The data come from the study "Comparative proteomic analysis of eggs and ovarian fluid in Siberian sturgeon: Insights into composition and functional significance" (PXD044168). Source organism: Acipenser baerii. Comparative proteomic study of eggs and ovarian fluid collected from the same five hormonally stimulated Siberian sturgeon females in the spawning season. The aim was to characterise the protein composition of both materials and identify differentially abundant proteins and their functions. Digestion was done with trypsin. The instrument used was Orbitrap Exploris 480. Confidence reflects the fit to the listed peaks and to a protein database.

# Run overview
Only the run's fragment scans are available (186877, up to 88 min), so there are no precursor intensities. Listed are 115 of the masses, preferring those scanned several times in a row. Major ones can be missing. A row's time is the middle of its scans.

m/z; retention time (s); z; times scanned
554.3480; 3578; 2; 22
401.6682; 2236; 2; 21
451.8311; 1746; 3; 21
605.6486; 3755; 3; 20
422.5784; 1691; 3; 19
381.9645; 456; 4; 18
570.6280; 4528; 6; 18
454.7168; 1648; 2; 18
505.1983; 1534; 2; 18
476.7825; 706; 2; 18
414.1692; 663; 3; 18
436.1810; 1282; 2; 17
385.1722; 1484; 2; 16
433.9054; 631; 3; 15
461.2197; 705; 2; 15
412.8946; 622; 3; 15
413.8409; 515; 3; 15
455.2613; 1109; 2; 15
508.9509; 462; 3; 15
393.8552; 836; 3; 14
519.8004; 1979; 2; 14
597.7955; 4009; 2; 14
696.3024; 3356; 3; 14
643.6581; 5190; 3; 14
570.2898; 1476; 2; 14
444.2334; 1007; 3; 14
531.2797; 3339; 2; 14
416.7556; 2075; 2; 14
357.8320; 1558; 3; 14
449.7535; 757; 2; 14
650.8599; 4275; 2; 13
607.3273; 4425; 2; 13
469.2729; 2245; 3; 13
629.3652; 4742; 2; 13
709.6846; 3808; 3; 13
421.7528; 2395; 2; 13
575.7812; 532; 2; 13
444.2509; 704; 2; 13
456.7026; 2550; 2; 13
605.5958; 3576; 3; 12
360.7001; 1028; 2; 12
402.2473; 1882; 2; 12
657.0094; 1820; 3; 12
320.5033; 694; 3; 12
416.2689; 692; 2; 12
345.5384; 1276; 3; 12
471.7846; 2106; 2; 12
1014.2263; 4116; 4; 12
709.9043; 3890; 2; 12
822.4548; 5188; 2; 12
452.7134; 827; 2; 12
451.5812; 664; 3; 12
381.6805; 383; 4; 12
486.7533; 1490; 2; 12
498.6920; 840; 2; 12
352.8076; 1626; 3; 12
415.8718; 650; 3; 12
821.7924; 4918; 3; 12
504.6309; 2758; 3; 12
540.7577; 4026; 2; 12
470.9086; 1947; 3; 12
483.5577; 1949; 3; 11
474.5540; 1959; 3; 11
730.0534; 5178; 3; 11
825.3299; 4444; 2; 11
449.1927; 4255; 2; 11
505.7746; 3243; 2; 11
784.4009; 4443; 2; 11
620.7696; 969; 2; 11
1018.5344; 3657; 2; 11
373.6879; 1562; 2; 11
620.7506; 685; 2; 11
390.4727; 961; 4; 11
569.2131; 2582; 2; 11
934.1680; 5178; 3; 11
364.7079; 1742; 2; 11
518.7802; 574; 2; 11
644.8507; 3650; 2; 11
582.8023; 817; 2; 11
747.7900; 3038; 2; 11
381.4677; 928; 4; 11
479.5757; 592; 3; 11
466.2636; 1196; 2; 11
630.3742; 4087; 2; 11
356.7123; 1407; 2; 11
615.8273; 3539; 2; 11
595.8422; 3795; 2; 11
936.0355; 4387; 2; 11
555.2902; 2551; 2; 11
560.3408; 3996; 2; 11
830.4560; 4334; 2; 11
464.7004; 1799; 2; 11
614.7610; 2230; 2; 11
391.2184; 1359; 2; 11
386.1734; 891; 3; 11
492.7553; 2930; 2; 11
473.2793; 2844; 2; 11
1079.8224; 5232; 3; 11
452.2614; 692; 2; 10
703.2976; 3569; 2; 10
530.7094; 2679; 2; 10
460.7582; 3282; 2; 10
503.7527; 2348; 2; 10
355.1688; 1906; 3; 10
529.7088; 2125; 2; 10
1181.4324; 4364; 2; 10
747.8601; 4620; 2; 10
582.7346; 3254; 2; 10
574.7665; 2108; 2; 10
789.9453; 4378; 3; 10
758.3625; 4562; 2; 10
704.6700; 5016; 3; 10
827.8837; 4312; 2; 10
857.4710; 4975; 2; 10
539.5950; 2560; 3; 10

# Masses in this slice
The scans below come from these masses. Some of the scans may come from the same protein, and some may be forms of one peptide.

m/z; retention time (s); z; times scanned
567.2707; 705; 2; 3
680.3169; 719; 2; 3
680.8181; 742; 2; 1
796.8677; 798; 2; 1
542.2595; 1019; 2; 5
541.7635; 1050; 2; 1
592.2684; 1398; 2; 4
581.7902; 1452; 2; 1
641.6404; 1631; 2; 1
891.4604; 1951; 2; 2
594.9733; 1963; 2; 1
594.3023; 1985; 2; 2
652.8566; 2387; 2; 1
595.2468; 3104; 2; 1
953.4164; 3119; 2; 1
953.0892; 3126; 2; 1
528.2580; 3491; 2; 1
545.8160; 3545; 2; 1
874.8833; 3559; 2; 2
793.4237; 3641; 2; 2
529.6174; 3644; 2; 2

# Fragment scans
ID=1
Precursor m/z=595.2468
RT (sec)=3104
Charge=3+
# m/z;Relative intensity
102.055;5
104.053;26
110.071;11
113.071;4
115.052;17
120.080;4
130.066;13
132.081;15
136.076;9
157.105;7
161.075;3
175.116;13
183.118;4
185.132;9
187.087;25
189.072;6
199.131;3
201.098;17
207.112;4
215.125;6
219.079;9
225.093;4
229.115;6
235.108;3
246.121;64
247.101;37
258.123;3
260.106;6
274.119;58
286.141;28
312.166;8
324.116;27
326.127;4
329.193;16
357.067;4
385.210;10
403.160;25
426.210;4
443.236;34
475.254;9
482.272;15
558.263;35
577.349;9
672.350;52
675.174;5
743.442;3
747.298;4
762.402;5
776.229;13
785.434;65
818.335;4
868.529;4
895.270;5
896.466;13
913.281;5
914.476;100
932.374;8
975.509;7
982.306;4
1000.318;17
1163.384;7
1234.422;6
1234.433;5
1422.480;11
Ranking: unidentified

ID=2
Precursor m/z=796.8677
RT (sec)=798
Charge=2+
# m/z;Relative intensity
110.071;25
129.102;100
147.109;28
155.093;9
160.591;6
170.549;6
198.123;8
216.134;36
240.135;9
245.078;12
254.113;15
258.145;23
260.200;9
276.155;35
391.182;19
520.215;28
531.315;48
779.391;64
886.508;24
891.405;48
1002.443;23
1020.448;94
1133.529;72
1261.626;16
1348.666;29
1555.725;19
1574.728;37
Ranking:
* EDSKIESADNLDEK (99%)
Source protein: Histone-binding protein N1/N2-like isoform X3 (nasp.S, A0AAD8G5Z1, Acipenser oxyrinchus)
Peaks accounted for:
  129.102 y1-H2O
  198.123 SK-H2O internal
  216.134 SK internal
  245.078 b2
  258.145 y2-H2O
  276.155 y2
  391.182 y3
  891.405 y8
  1002.443 y9-H2O
  1020.448 y9
  1133.529 y10
  1261.626 y11
  1348.666 y12

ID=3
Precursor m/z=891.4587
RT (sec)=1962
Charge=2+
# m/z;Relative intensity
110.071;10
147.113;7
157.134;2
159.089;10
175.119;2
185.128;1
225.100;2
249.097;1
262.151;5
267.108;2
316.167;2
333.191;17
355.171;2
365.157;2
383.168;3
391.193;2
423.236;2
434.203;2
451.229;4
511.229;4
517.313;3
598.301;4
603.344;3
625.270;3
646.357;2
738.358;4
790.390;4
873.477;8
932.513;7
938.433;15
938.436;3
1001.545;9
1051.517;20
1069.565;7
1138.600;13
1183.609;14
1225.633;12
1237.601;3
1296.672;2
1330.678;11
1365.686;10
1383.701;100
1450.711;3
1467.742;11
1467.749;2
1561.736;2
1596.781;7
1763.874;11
Ranking:
* AIEHFNHSLEVIESR selected as M+1 (99%)
Source protein: a variant or close relative of Histone-binding protein N1/N2-like isoform X3 (nasp.S, A0AAD8G5Z1, Acipenser oxyrinchus)
Peaks accounted for:
  110.071 immonium H
  157.134 a2
  175.119 y1
  185.128 b2
  262.151 y2
  391.193 y3
  423.236 y7(2+)
  451.229 b4
  598.301 b5
  603.344 y5
  790.390 y13-NH3(2+)
  932.513 y8
  1069.565 y9
  1183.609 y10
  1330.678 y11
  1450.711 y12-NH3
  1467.742 y12
  1596.781 y13

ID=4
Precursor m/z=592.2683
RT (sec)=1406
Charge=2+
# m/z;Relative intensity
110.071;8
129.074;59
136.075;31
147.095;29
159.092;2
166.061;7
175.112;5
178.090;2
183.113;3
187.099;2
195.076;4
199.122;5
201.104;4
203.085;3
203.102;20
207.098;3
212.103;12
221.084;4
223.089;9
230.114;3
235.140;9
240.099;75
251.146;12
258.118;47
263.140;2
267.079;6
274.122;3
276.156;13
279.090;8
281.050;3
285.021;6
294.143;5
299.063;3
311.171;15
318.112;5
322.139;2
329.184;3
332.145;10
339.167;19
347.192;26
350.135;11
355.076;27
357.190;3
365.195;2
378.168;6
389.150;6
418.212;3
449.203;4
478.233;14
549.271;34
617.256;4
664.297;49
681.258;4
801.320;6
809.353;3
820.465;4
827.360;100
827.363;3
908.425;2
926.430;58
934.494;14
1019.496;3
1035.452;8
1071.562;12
Ranking:
* EQVYDAMAEK (99%)
Source protein: Histone-binding protein N1/N2-like isoform X3 (nasp.S, A0AAD8G5Z1, Acipenser oxyrinchus)
Peaks accounted for:
  136.075 immonium Y
  203.085 AM internal
  230.114 a2
  240.099 b2-H2O
  263.140 VY internal
  274.122 AMA internal
  276.156 y2
  318.112 DAM internal
  329.184 a3
  339.167 b3-H2O
  347.192 y3
  350.135 YDA internal
  378.168 VYD internal
  389.150 DAMA internal
  449.203 VYDA internal
  478.233 y4
  549.271 y5
  617.256 b5-H2O
  664.297 y6
  809.353 y7-H2O
  827.360 y7
  908.425 y8-H2O
  926.430 y8

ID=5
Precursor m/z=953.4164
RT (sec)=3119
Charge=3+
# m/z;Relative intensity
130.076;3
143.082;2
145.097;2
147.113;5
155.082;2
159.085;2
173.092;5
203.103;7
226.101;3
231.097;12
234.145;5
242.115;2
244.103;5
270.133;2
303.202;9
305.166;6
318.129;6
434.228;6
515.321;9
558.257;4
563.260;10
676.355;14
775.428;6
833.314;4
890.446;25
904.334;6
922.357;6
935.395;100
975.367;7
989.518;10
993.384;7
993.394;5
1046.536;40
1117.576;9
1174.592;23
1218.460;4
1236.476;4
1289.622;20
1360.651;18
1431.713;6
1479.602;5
Ranking:
* TESMDEGTAASSSATAADGAGVDVLEEASK selected as M+1 (90%)
Source protein: Histone-binding protein N1/N2-like isoform X3 (nasp.S, A0AAD8G5Z1, Acipenser oxyrinchus)
Peaks accounted for:
  143.082 AA internal
  145.097 TA-CO internal
  147.113 y1
  155.082 TA-H2O internal
  173.092 TA internal
  203.103 a2
  231.097 b2
  234.145 y2
  318.129 b3
  434.228 y4
  563.260 y5
  676.355 y6
  775.428 y7
  890.446 y8
  904.334 b9-H2O
  922.357 b9
  975.367 b10-H2O
  989.518 y9
  993.384 b10
  1046.536 y10
  1117.576 y11
  1174.592 y12
  1236.476 b13-H2O
  1289.622 y13
  1360.651 y14
  1431.713 y15
  1479.602 b16-H2O

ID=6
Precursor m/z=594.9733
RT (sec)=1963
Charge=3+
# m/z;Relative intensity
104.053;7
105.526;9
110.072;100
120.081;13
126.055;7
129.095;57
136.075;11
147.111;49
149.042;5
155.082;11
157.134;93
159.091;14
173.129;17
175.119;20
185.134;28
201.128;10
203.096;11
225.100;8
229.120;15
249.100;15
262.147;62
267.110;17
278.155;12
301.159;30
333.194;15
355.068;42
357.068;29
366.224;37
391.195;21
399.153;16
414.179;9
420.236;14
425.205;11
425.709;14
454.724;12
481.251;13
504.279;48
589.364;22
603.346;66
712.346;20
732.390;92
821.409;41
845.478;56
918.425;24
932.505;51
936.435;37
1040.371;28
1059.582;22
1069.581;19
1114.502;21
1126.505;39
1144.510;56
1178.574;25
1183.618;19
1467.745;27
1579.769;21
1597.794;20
Ranking:
* AIEHFNHSLEVIESR selected as M+2 (99%)
Source protein: a variant or close relative of Histone-binding protein N1/N2-like isoform X3 (nasp.S, A0AAD8G5Z1, Acipenser oxyrinchus)
Peaks accounted for:
  110.072 immonium H
  120.081 immonium F
  157.134 a2
  175.119 y1
  225.100 HS internal
  229.120 EV internal
  249.100 EH-H2O internal
  262.147 y2
  267.110 EH internal
  391.195 y3
  414.179 EHF internal
  425.205 b7(2+)
  425.709 b7(2+) 13C
  504.279 y4
  603.346 y5
  712.346 b6
  732.390 y6
  845.478 y7
  918.425 b8-H2O
  932.505 y8
  936.435 b8
  1069.581 y9
  1178.574 b10
  1183.618 y10
  1467.745 y12
  1579.769 y13-NH3

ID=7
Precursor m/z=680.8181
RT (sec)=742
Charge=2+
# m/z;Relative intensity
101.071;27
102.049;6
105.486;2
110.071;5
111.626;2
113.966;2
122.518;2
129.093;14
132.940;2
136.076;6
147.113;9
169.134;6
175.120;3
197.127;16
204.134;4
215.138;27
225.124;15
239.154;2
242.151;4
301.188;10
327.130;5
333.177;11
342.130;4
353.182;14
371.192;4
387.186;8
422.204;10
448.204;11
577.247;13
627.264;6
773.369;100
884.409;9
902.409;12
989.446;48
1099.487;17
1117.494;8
Ranking:
* ELQSEPVEDGEK selected as M+1 (99%)
Source protein: a variant or close relative of Histone-binding protein N1/N2-like isoform X3 (nasp.S, A0AAD8G5Z1, Acipenser oxyrinchus)
Peaks accounted for:
  101.071 immonium Q
  147.113 y1
  169.134 PV-CO internal
  197.127 PV internal
  215.138 a2
  225.124 b2-H2O
  242.151 LQ internal
  333.177 y3
  353.182 b3-H2O
  371.192 b3
  387.186 y7(2+)
  448.204 y4
  577.247 y5
  627.264 PVEDGE internal
  773.369 y7
  902.409 y8
  989.446 y9
  1099.487 y10-H2O
  1117.494 y10

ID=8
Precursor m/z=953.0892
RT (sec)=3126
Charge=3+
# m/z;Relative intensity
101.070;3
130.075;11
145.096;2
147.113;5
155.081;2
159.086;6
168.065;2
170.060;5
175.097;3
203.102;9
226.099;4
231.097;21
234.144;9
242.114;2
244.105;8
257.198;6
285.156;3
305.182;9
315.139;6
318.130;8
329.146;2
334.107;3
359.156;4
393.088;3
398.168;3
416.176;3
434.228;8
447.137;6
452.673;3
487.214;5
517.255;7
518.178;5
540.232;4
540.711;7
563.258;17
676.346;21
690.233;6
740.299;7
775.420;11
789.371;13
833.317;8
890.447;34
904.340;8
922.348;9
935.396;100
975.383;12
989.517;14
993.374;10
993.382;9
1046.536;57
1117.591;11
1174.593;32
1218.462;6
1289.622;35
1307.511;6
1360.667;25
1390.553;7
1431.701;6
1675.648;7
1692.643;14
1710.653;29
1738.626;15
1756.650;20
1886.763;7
Ranking:
* TESMDEGTAASSSATAADGAGVDVLEEASK (99%)
Source protein: Histone-binding protein N1/N2-like isoform X3 (nasp.S, A0AAD8G5Z1, Acipenser oxyrinchus)
Peaks accounted for:
  147.113 y1
  203.102 a2
  231.097 b2
  234.144 y2
  285.156 GAGV internal
  305.182 y3
  318.130 b3
  334.107 SMD internal
  359.156 EGTA internal
  434.228 y4
  676.346 y6
  775.420 y7
  890.447 y8
  904.340 b9-H2O
  922.348 b9
  975.383 b10-H2O
  989.517 y9
  993.382 b10
  1046.536 y10
  1174.593 y12
  1289.622 y13
  1307.511 b14-H2O
  1360.667 y14
  1431.701 y15

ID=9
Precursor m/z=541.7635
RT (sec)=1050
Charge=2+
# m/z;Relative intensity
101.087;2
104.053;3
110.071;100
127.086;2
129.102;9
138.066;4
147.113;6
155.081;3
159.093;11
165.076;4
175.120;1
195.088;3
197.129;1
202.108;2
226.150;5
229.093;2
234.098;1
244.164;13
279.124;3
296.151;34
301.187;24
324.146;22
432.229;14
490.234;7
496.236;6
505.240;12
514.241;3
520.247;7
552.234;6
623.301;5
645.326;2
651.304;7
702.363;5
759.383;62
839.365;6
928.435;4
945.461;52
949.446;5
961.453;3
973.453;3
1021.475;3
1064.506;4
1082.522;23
Ranking:
* HWGGNVMGPK (99%)
Source protein: 60S ribosomal protein L7a (RPL7A, A0A2Z4EG13, Acipenser baerii)
Peaks accounted for:
  104.053 immonium M
  110.071 immonium H
  127.086 GP-CO internal
  129.102 y1-H2O
  147.113 y1
  155.081 GP internal
  159.093 immonium W
  229.093 GGN internal
  244.164 y2
  296.151 a2
  301.187 y3
  324.146 b2
  432.229 y4
  552.234 b5
  623.301 a6
  651.304 b6
  702.363 y7
  759.383 y8
  839.365 b8
  928.435 y9-NH3
  945.461 y9
  1082.522 parent

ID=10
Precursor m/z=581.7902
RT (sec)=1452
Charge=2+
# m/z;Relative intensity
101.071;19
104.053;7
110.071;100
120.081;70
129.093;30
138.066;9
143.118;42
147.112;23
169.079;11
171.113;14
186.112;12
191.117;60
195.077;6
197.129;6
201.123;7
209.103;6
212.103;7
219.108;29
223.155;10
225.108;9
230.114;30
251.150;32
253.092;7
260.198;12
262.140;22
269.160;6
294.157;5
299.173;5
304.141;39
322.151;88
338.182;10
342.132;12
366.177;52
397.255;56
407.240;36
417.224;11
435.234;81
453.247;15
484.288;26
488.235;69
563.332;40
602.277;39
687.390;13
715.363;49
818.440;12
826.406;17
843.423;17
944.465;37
Ranking:
* AFTQINPEDK (99%)
Source protein: 60S ribosomal protein L7a (RPL7A, A0A2Z4EG13, Acipenser baerii)
Peaks accounted for:
  101.071 immonium Q
  120.081 immonium F
  147.112 y1
  191.117 a2
  262.140 y2
  342.132 PED internal
  453.247 QINP internal
  488.235 y4
  602.277 y5
  715.363 y6
  843.423 y7
  944.465 y8

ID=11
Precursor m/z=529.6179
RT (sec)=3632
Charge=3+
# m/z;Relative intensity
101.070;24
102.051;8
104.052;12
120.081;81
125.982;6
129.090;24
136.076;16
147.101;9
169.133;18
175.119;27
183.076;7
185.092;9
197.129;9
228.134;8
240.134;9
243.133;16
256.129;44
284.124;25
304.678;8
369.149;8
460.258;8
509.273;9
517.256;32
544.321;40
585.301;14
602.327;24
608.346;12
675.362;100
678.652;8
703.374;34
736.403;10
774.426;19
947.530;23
Ranking:
* VPPSINQFTQALDR selected as M+1 (90%)
Source protein: 60S ribosomal protein L7a (RPL7A, A0A2Z4EG13, Acipenser baerii)
Peaks accounted for:
  101.070 immonium Q
  120.081 immonium F
  169.133 a2
  175.119 y1
  197.129 b2
  509.273 PPSIN internal
  585.301 y5-NH3
  602.327 y5
  608.346 b6
  703.374 y6
  736.403 b7

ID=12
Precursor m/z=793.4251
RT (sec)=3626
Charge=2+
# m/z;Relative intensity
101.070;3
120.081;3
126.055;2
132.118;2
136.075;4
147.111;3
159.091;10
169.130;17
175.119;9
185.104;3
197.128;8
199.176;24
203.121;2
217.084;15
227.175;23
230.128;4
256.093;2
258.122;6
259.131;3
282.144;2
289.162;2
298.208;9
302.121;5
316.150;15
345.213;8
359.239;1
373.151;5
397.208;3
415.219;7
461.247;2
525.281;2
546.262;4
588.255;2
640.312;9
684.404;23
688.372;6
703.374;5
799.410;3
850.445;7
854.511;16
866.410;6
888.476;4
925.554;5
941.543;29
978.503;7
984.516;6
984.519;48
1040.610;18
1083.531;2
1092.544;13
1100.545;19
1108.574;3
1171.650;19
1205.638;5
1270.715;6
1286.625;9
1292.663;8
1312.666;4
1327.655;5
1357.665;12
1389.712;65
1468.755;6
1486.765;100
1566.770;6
Ranking:
* VPPSINQFTQALDR (90%)
Source protein: 60S ribosomal protein L7a (RPL7A, A0A2Z4EG13, Acipenser baerii)
Peaks accounted for:
  101.070 immonium Q
  120.081 immonium F
  175.119 y1
  197.128 b2
  282.144 PPS internal
  703.374 y6
  850.445 y7
  978.503 y8
  984.516 b9
  1092.544 y9
  1205.638 y10
  1292.663 y11
  1389.712 y12
  1468.755 y13-H2O
  1486.765 y13

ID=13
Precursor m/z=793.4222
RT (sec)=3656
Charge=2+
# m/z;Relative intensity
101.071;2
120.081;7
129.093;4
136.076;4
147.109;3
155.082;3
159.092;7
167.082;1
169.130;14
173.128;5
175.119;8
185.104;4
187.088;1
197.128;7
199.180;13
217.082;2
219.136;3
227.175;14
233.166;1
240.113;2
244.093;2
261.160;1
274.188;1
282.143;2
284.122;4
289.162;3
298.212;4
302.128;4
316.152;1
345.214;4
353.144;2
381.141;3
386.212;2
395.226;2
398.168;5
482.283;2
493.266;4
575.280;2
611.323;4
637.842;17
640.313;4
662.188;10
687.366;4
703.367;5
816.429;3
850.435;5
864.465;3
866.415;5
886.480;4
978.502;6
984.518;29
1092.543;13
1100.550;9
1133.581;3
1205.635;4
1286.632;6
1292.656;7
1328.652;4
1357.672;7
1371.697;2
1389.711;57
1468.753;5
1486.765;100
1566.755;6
The same precursor as scan 12. Recurring here: scan 12's y6, y7, y8, y9, y10, y11, y12 and y13.
Ranking:
* VPPSINQFTQALDR (99%)
Source protein: 60S ribosomal protein L7a (RPL7A, A0A2Z4EG13, Acipenser baerii)
Peaks accounted for:
  101.071 immonium Q
  120.081 immonium F
  169.130 a2
  175.119 y1
  197.128 b2
  282.143 PPS internal
  395.226 PPSI internal
  703.367 y6
  850.435 y7
  978.502 y8
  984.518 b9
  1092.543 y9
  1205.635 y10
  1292.656 y11
  1371.697 y12-H2O
  1389.711 y12
  1468.753 y13-H2O
  1486.765 y13

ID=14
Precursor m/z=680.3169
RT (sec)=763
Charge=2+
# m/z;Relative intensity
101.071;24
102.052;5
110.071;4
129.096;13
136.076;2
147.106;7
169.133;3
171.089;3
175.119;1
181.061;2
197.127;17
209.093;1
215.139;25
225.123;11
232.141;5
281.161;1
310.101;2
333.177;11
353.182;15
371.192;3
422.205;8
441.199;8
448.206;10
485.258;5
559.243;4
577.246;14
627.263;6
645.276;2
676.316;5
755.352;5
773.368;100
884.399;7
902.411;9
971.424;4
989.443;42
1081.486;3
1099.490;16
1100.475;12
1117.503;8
Ranking:
* ELQSEPVEDGEK (99%)
Source protein: a variant or close relative of Histone-binding protein N1/N2-like isoform X3 (nasp.S, A0AAD8G5Z1, Acipenser oxyrinchus)
Peaks accounted for:
  101.071 immonium Q
  169.133 PV-CO internal
  197.127 PV internal
  215.139 a2
  225.123 b2-H2O
  333.177 y3
  353.182 b3-H2O
  371.192 b3
  441.199 b4-NH3
  448.206 y4
  577.246 y5
  627.263 PVEDGE internal
  676.316 y6
  755.352 y7-H2O
  773.368 y7
  884.399 y8-H2O
  902.411 y8
  971.424 y9-H2O
  989.443 y9
  1099.490 y10-H2O
  1100.475 y10-NH3
  1117.503 y10

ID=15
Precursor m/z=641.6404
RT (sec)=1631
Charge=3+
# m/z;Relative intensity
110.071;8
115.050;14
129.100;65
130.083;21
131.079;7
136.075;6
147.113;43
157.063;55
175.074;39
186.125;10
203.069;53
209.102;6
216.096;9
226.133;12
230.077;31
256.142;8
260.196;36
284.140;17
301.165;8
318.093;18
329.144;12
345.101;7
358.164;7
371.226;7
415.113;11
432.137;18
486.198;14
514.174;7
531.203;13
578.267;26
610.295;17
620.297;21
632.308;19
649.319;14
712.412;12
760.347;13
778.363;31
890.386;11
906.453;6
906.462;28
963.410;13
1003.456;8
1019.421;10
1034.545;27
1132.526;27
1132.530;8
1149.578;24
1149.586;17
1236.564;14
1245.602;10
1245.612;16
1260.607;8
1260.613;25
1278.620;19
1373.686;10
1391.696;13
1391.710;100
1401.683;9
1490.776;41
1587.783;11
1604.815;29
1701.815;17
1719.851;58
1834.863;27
Ranking:
* SDDNVLEDKKEMEEIK selected as M+1 (99%)
Source protein: a variant or close relative of Histone-binding protein N1/N2-like isoform X3 (nasp.S, A0AAD8G5Z1, Acipenser oxyrinchus)
Peaks accounted for:
  147.113 y1
  175.074 a2
  203.069 b2
  230.077 DN internal
  260.196 y2
  318.093 b3
  329.144 DNV internal
  345.101 DDN internal
  358.164 LED internal
  371.226 y3-H2O
  415.113 b4-NH3
  432.137 b4
  514.174 b5-NH3
  531.203 b5
  649.319 y5
  760.347 y6-H2O
  778.363 y6
  906.462 y7
  1034.545 y8
  1149.586 y9
  1260.613 y10-H2O
  1278.620 y10
  1373.686 y11-H2O
  1391.710 y11
  1490.776 y12
  1587.783 y13-NH3
  1604.815 y13
  1701.815 y14-H2O
  1719.851 y14
  1834.863 y15

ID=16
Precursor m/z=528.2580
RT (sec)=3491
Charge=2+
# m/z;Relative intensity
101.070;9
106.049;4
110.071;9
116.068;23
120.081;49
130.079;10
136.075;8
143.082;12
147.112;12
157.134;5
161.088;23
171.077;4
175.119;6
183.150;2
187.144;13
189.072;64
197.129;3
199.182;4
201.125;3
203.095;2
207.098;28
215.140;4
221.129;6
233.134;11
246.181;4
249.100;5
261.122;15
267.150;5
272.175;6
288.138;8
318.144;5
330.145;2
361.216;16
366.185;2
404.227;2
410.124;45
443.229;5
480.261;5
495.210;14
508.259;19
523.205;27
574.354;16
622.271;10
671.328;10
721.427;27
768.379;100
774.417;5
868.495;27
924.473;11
Ranking:
* MGVPYC[Methylthio]IVK (99%)
Source protein: 60S ribosomal protein L7a (RPL7A, A0A2Z4EG13, Acipenser baerii)
Peaks accounted for:
  136.075 immonium Y
  147.112 y1
  189.072 b2
  246.181 y2
  288.138 b3
  410.124 PYC[Methylthio] internal
  508.259 y4
  523.205 PYC[Methylthio]I internal
  622.271 PYC[Methylthio]IV internal
  671.328 y5
  768.379 y6
  924.473 y8

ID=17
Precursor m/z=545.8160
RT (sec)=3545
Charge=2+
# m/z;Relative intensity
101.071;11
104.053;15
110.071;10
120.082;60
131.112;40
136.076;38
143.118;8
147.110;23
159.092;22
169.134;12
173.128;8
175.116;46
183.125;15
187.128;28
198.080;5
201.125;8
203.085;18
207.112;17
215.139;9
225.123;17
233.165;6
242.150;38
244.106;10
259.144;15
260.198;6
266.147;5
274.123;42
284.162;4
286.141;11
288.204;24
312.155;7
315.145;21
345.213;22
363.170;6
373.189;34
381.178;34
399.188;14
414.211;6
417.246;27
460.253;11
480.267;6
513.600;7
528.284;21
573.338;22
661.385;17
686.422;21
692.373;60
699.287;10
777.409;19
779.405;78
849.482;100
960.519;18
Ranking:
* LQYLIDLGR (90%)
Source protein: Large ribosomal subunit protein uL15m (EOD39_15991, A0A444UB35, Acipenser ruthenus)
Peaks accounted for:
  101.071 immonium Q
  136.076 immonium Y
  175.116 y1
  225.123 b2-NH3
  242.150 b2
  286.141 DLG internal
  460.253 y4
  480.267 y8-H2O(2+)
  573.338 y5
  686.422 y6
  849.482 y7
  960.519 y8-NH3

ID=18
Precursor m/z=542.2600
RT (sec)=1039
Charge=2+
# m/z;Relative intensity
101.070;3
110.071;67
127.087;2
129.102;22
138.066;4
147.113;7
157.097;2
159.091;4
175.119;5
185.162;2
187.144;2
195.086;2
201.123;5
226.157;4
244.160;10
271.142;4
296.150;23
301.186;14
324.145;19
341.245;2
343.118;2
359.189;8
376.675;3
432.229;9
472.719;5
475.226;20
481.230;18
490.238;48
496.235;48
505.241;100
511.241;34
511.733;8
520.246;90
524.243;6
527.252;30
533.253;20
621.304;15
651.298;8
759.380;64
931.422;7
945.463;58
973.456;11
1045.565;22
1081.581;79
Ranking:
* HWGGNVMGPK selected as M+1 (90%)
Source protein: 60S ribosomal protein L7a (RPL7A, A0A2Z4EG13, Acipenser baerii)
Peaks accounted for:
  110.071 immonium H
  129.102 y1-H2O
  147.113 y1
  159.091 immonium W
  226.157 y2-H2O
  296.150 a2
  301.186 y3
  324.145 b2
  432.229 y4
  533.253 parent-NH3(2+)
  651.298 b6
  759.380 y8
  945.463 y9

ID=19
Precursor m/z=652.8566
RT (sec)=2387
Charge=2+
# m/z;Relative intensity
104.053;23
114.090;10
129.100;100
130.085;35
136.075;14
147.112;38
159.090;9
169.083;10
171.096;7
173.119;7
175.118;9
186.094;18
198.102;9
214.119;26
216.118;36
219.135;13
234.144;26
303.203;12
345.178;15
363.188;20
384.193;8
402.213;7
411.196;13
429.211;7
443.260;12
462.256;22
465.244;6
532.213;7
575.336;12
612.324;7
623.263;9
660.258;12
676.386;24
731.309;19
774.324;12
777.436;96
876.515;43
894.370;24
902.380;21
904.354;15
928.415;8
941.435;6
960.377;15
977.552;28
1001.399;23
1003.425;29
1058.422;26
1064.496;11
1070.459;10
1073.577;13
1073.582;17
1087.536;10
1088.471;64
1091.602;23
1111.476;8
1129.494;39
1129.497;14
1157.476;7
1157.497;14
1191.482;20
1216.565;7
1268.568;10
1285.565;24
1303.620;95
Ranking:
* GGVNTVTTLVESK (99%)
Source protein: 60S ribosomal protein L7a (RPL7A, A0A2Z4EG13, Acipenser baerii)
Peaks accounted for:
  130.085 y1-NH3
  147.112 y1
  214.119 b3
  234.144 y2
  345.178 y3-H2O
  363.188 y3
  411.196 b5-H2O
  429.211 b5
  462.256 y4
  575.336 y5
  676.386 y6
  777.436 y7
  876.515 y8
  977.552 y9
  1073.582 y10-H2O
  1091.602 y10

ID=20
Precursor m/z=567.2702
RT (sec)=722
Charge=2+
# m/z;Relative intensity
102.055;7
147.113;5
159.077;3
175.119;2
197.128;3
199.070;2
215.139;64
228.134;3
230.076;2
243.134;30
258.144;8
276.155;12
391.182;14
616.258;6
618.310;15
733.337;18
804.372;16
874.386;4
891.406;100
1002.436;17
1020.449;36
Relative to scan 2, the neutral mass is about 459.19 Da lighter. Recurring here: scan 2's y2, y3, y8 and y9.
Ranking:
* IESADNLDEK (99%)
Source protein: Histone-binding protein N1/N2-like isoform X3 (nasp.S, A0AAD8G5Z1, Acipenser oxyrinchus)
Peaks accounted for:
  102.055 immonium E
  147.113 y1
  159.077 SA internal
  215.139 a2
  228.134 NL internal
  230.076 DN internal
  243.134 b2
  258.144 y2-H2O
  276.155 y2
  391.182 y3
  618.310 y5
  733.337 y6
  804.372 y7
  874.386 y8-NH3
  891.406 y8
  1002.436 y9-H2O
  1020.449 y9

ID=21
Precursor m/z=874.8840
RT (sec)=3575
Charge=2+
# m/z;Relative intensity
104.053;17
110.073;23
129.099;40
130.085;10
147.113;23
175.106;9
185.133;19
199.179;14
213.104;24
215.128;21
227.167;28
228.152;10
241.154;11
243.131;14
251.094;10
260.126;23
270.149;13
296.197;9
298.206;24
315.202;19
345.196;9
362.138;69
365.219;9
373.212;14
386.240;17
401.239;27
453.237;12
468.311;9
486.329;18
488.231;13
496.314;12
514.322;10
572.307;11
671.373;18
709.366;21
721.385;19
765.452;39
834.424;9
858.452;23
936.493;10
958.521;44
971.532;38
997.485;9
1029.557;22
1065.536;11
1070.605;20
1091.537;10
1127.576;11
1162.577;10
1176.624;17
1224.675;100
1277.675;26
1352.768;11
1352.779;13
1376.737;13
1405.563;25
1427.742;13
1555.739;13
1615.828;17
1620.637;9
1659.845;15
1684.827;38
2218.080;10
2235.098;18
Ranking:
* TC[Methylthio]TSFAFTQINPEDK selected as M+1 (55%)
Source protein: 60S ribosomal protein L7a (RPL7A, A0A2Z4EG13, Acipenser baerii), if the peptide is right
Peaks accounted for:
  130.085 y1-NH3
  147.113 y1
  488.231 y4
  1091.537 y9
  1162.577 y10

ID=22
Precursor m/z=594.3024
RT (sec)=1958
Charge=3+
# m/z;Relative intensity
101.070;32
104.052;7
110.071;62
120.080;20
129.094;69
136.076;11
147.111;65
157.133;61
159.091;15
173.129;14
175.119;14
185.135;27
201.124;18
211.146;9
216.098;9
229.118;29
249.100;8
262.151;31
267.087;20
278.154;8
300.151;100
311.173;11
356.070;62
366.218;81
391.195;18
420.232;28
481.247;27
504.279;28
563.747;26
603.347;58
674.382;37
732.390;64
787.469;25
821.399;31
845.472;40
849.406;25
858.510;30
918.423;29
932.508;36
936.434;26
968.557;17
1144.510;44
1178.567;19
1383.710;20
Ranking:
* AIEHFNHSLEVIESR (99%)
Source protein: a variant or close relative of Histone-binding protein N1/N2-like isoform X3 (nasp.S, A0AAD8G5Z1, Acipenser oxyrinchus)
Peaks accounted for:
  110.071 immonium H
  120.080 immonium F
  157.133 a2
  175.119 y1
  262.151 y2
  391.195 y3
  504.279 y4
  603.347 y5
  732.390 y6
  845.472 y7
  849.406 b7
  918.423 b8-H2O
  932.508 y8
  936.434 b8
  1178.567 b10

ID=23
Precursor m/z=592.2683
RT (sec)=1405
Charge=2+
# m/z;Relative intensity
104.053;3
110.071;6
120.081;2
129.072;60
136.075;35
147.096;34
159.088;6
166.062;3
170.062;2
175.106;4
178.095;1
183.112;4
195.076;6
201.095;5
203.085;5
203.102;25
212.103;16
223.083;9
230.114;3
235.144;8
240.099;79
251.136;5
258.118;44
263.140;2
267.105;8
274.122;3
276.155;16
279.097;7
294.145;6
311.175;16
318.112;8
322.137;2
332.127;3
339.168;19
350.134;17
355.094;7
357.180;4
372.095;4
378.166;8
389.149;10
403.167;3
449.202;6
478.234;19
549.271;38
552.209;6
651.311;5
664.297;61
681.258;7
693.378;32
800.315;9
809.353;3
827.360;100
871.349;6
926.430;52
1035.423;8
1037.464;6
Same precursor as scan 4 and at about the same time. Shared peaks include that scan's y2, y4, y5, y6, y7 and y8.
Ranking:
* EQVYDAMAEK (99%)
Source protein: Histone-binding protein N1/N2-like isoform X3 (nasp.S, A0AAD8G5Z1, Acipenser oxyrinchus)
Peaks accounted for:
  104.053 immonium M
  136.075 immonium Y
  203.085 AM internal
  230.114 a2
  235.144 VY-CO internal
  240.099 b2-H2O
  263.140 VY internal
  274.122 AMA internal
  276.155 y2
  279.097 YD internal
  318.112 DAM internal
  332.127 MAE internal
  339.168 b3-H2O
  350.134 YDA internal
  357.180 b3
  378.166 VYD internal
  389.149 DAMA internal
  403.167 AMAE internal
  449.202 VYDA internal
  478.234 y4
  549.271 y5
  664.297 y6
  809.353 y7-H2O
  827.360 y7
  926.430 y8
  1037.464 y9-NH3

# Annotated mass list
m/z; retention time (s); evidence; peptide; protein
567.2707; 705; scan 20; IESADNLDEK; nasp.S
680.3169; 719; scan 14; ELQSEPVEDGEK; a variant or close relative of nasp.S
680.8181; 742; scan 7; ELQSEPVEDGEK selected as M+1; a variant or close relative of nasp.S
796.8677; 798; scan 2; EDSKIESADNLDEK; nasp.S
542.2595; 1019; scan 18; HWGGNVMGPK selected as M+1; RPL7A
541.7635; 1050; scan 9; HWGGNVMGPK; RPL7A
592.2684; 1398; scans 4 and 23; EQVYDAMAEK; nasp.S
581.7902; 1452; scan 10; AFTQINPEDK; RPL7A
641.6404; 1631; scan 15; SDDNVLEDKKEMEEIK selected as M+1; a variant or close relative of nasp.S
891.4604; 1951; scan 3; AIEHFNHSLEVIESR selected as M+1; a variant or close relative of nasp.S
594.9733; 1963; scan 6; AIEHFNHSLEVIESR selected as M+2; a variant or close relative of nasp.S
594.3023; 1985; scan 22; AIEHFNHSLEVIESR; a variant or close relative of nasp.S
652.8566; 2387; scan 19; GGVNTVTTLVESK; RPL7A
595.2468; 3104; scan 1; unlabelled; -
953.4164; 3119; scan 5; TESMDEGTAASSSATAADGAGVDVLEEASK selected as M+1; nasp.S
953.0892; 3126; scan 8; TESMDEGTAASSSATAADGAGVDVLEEASK; nasp.S
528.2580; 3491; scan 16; MGVPYC[Methylthio]IVK; RPL7A
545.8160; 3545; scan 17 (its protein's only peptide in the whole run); LQYLIDLGR; Large ribosomal subunit protein uL15m (A0A444UB35) (rests on one peptide)
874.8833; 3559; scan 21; TC[Methylthio]TSFAFTQINPEDK selected as M+1 (uncertain); RPL7A, if the peptide is right
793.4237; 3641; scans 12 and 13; VPPSINQFTQALDR; RPL7A
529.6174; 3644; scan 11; VPPSINQFTQALDR selected as M+1; RPL7A

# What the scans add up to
- Scans 2, 3, 4, 5, 6, 7, 8, 14, 15, 20, 22 and 23: 7 peptides of Histone-binding protein N1/N2-like isoform X3 (nasp.S, A0AAD8G5Z1, Acipenser oxyrinchus) or of its close relatives.
- Scans 9, 10, 11, 12, 13, 16, 18 and 19: 5 peptides of 60S ribosomal protein L7a (RPL7A, A0A2Z4EG13, Acipenser baerii). These scans cover residues 53-66, 115-127, 154-162, 180-189 and 213-222 of its 243 residues. Scan 21 may belong here too.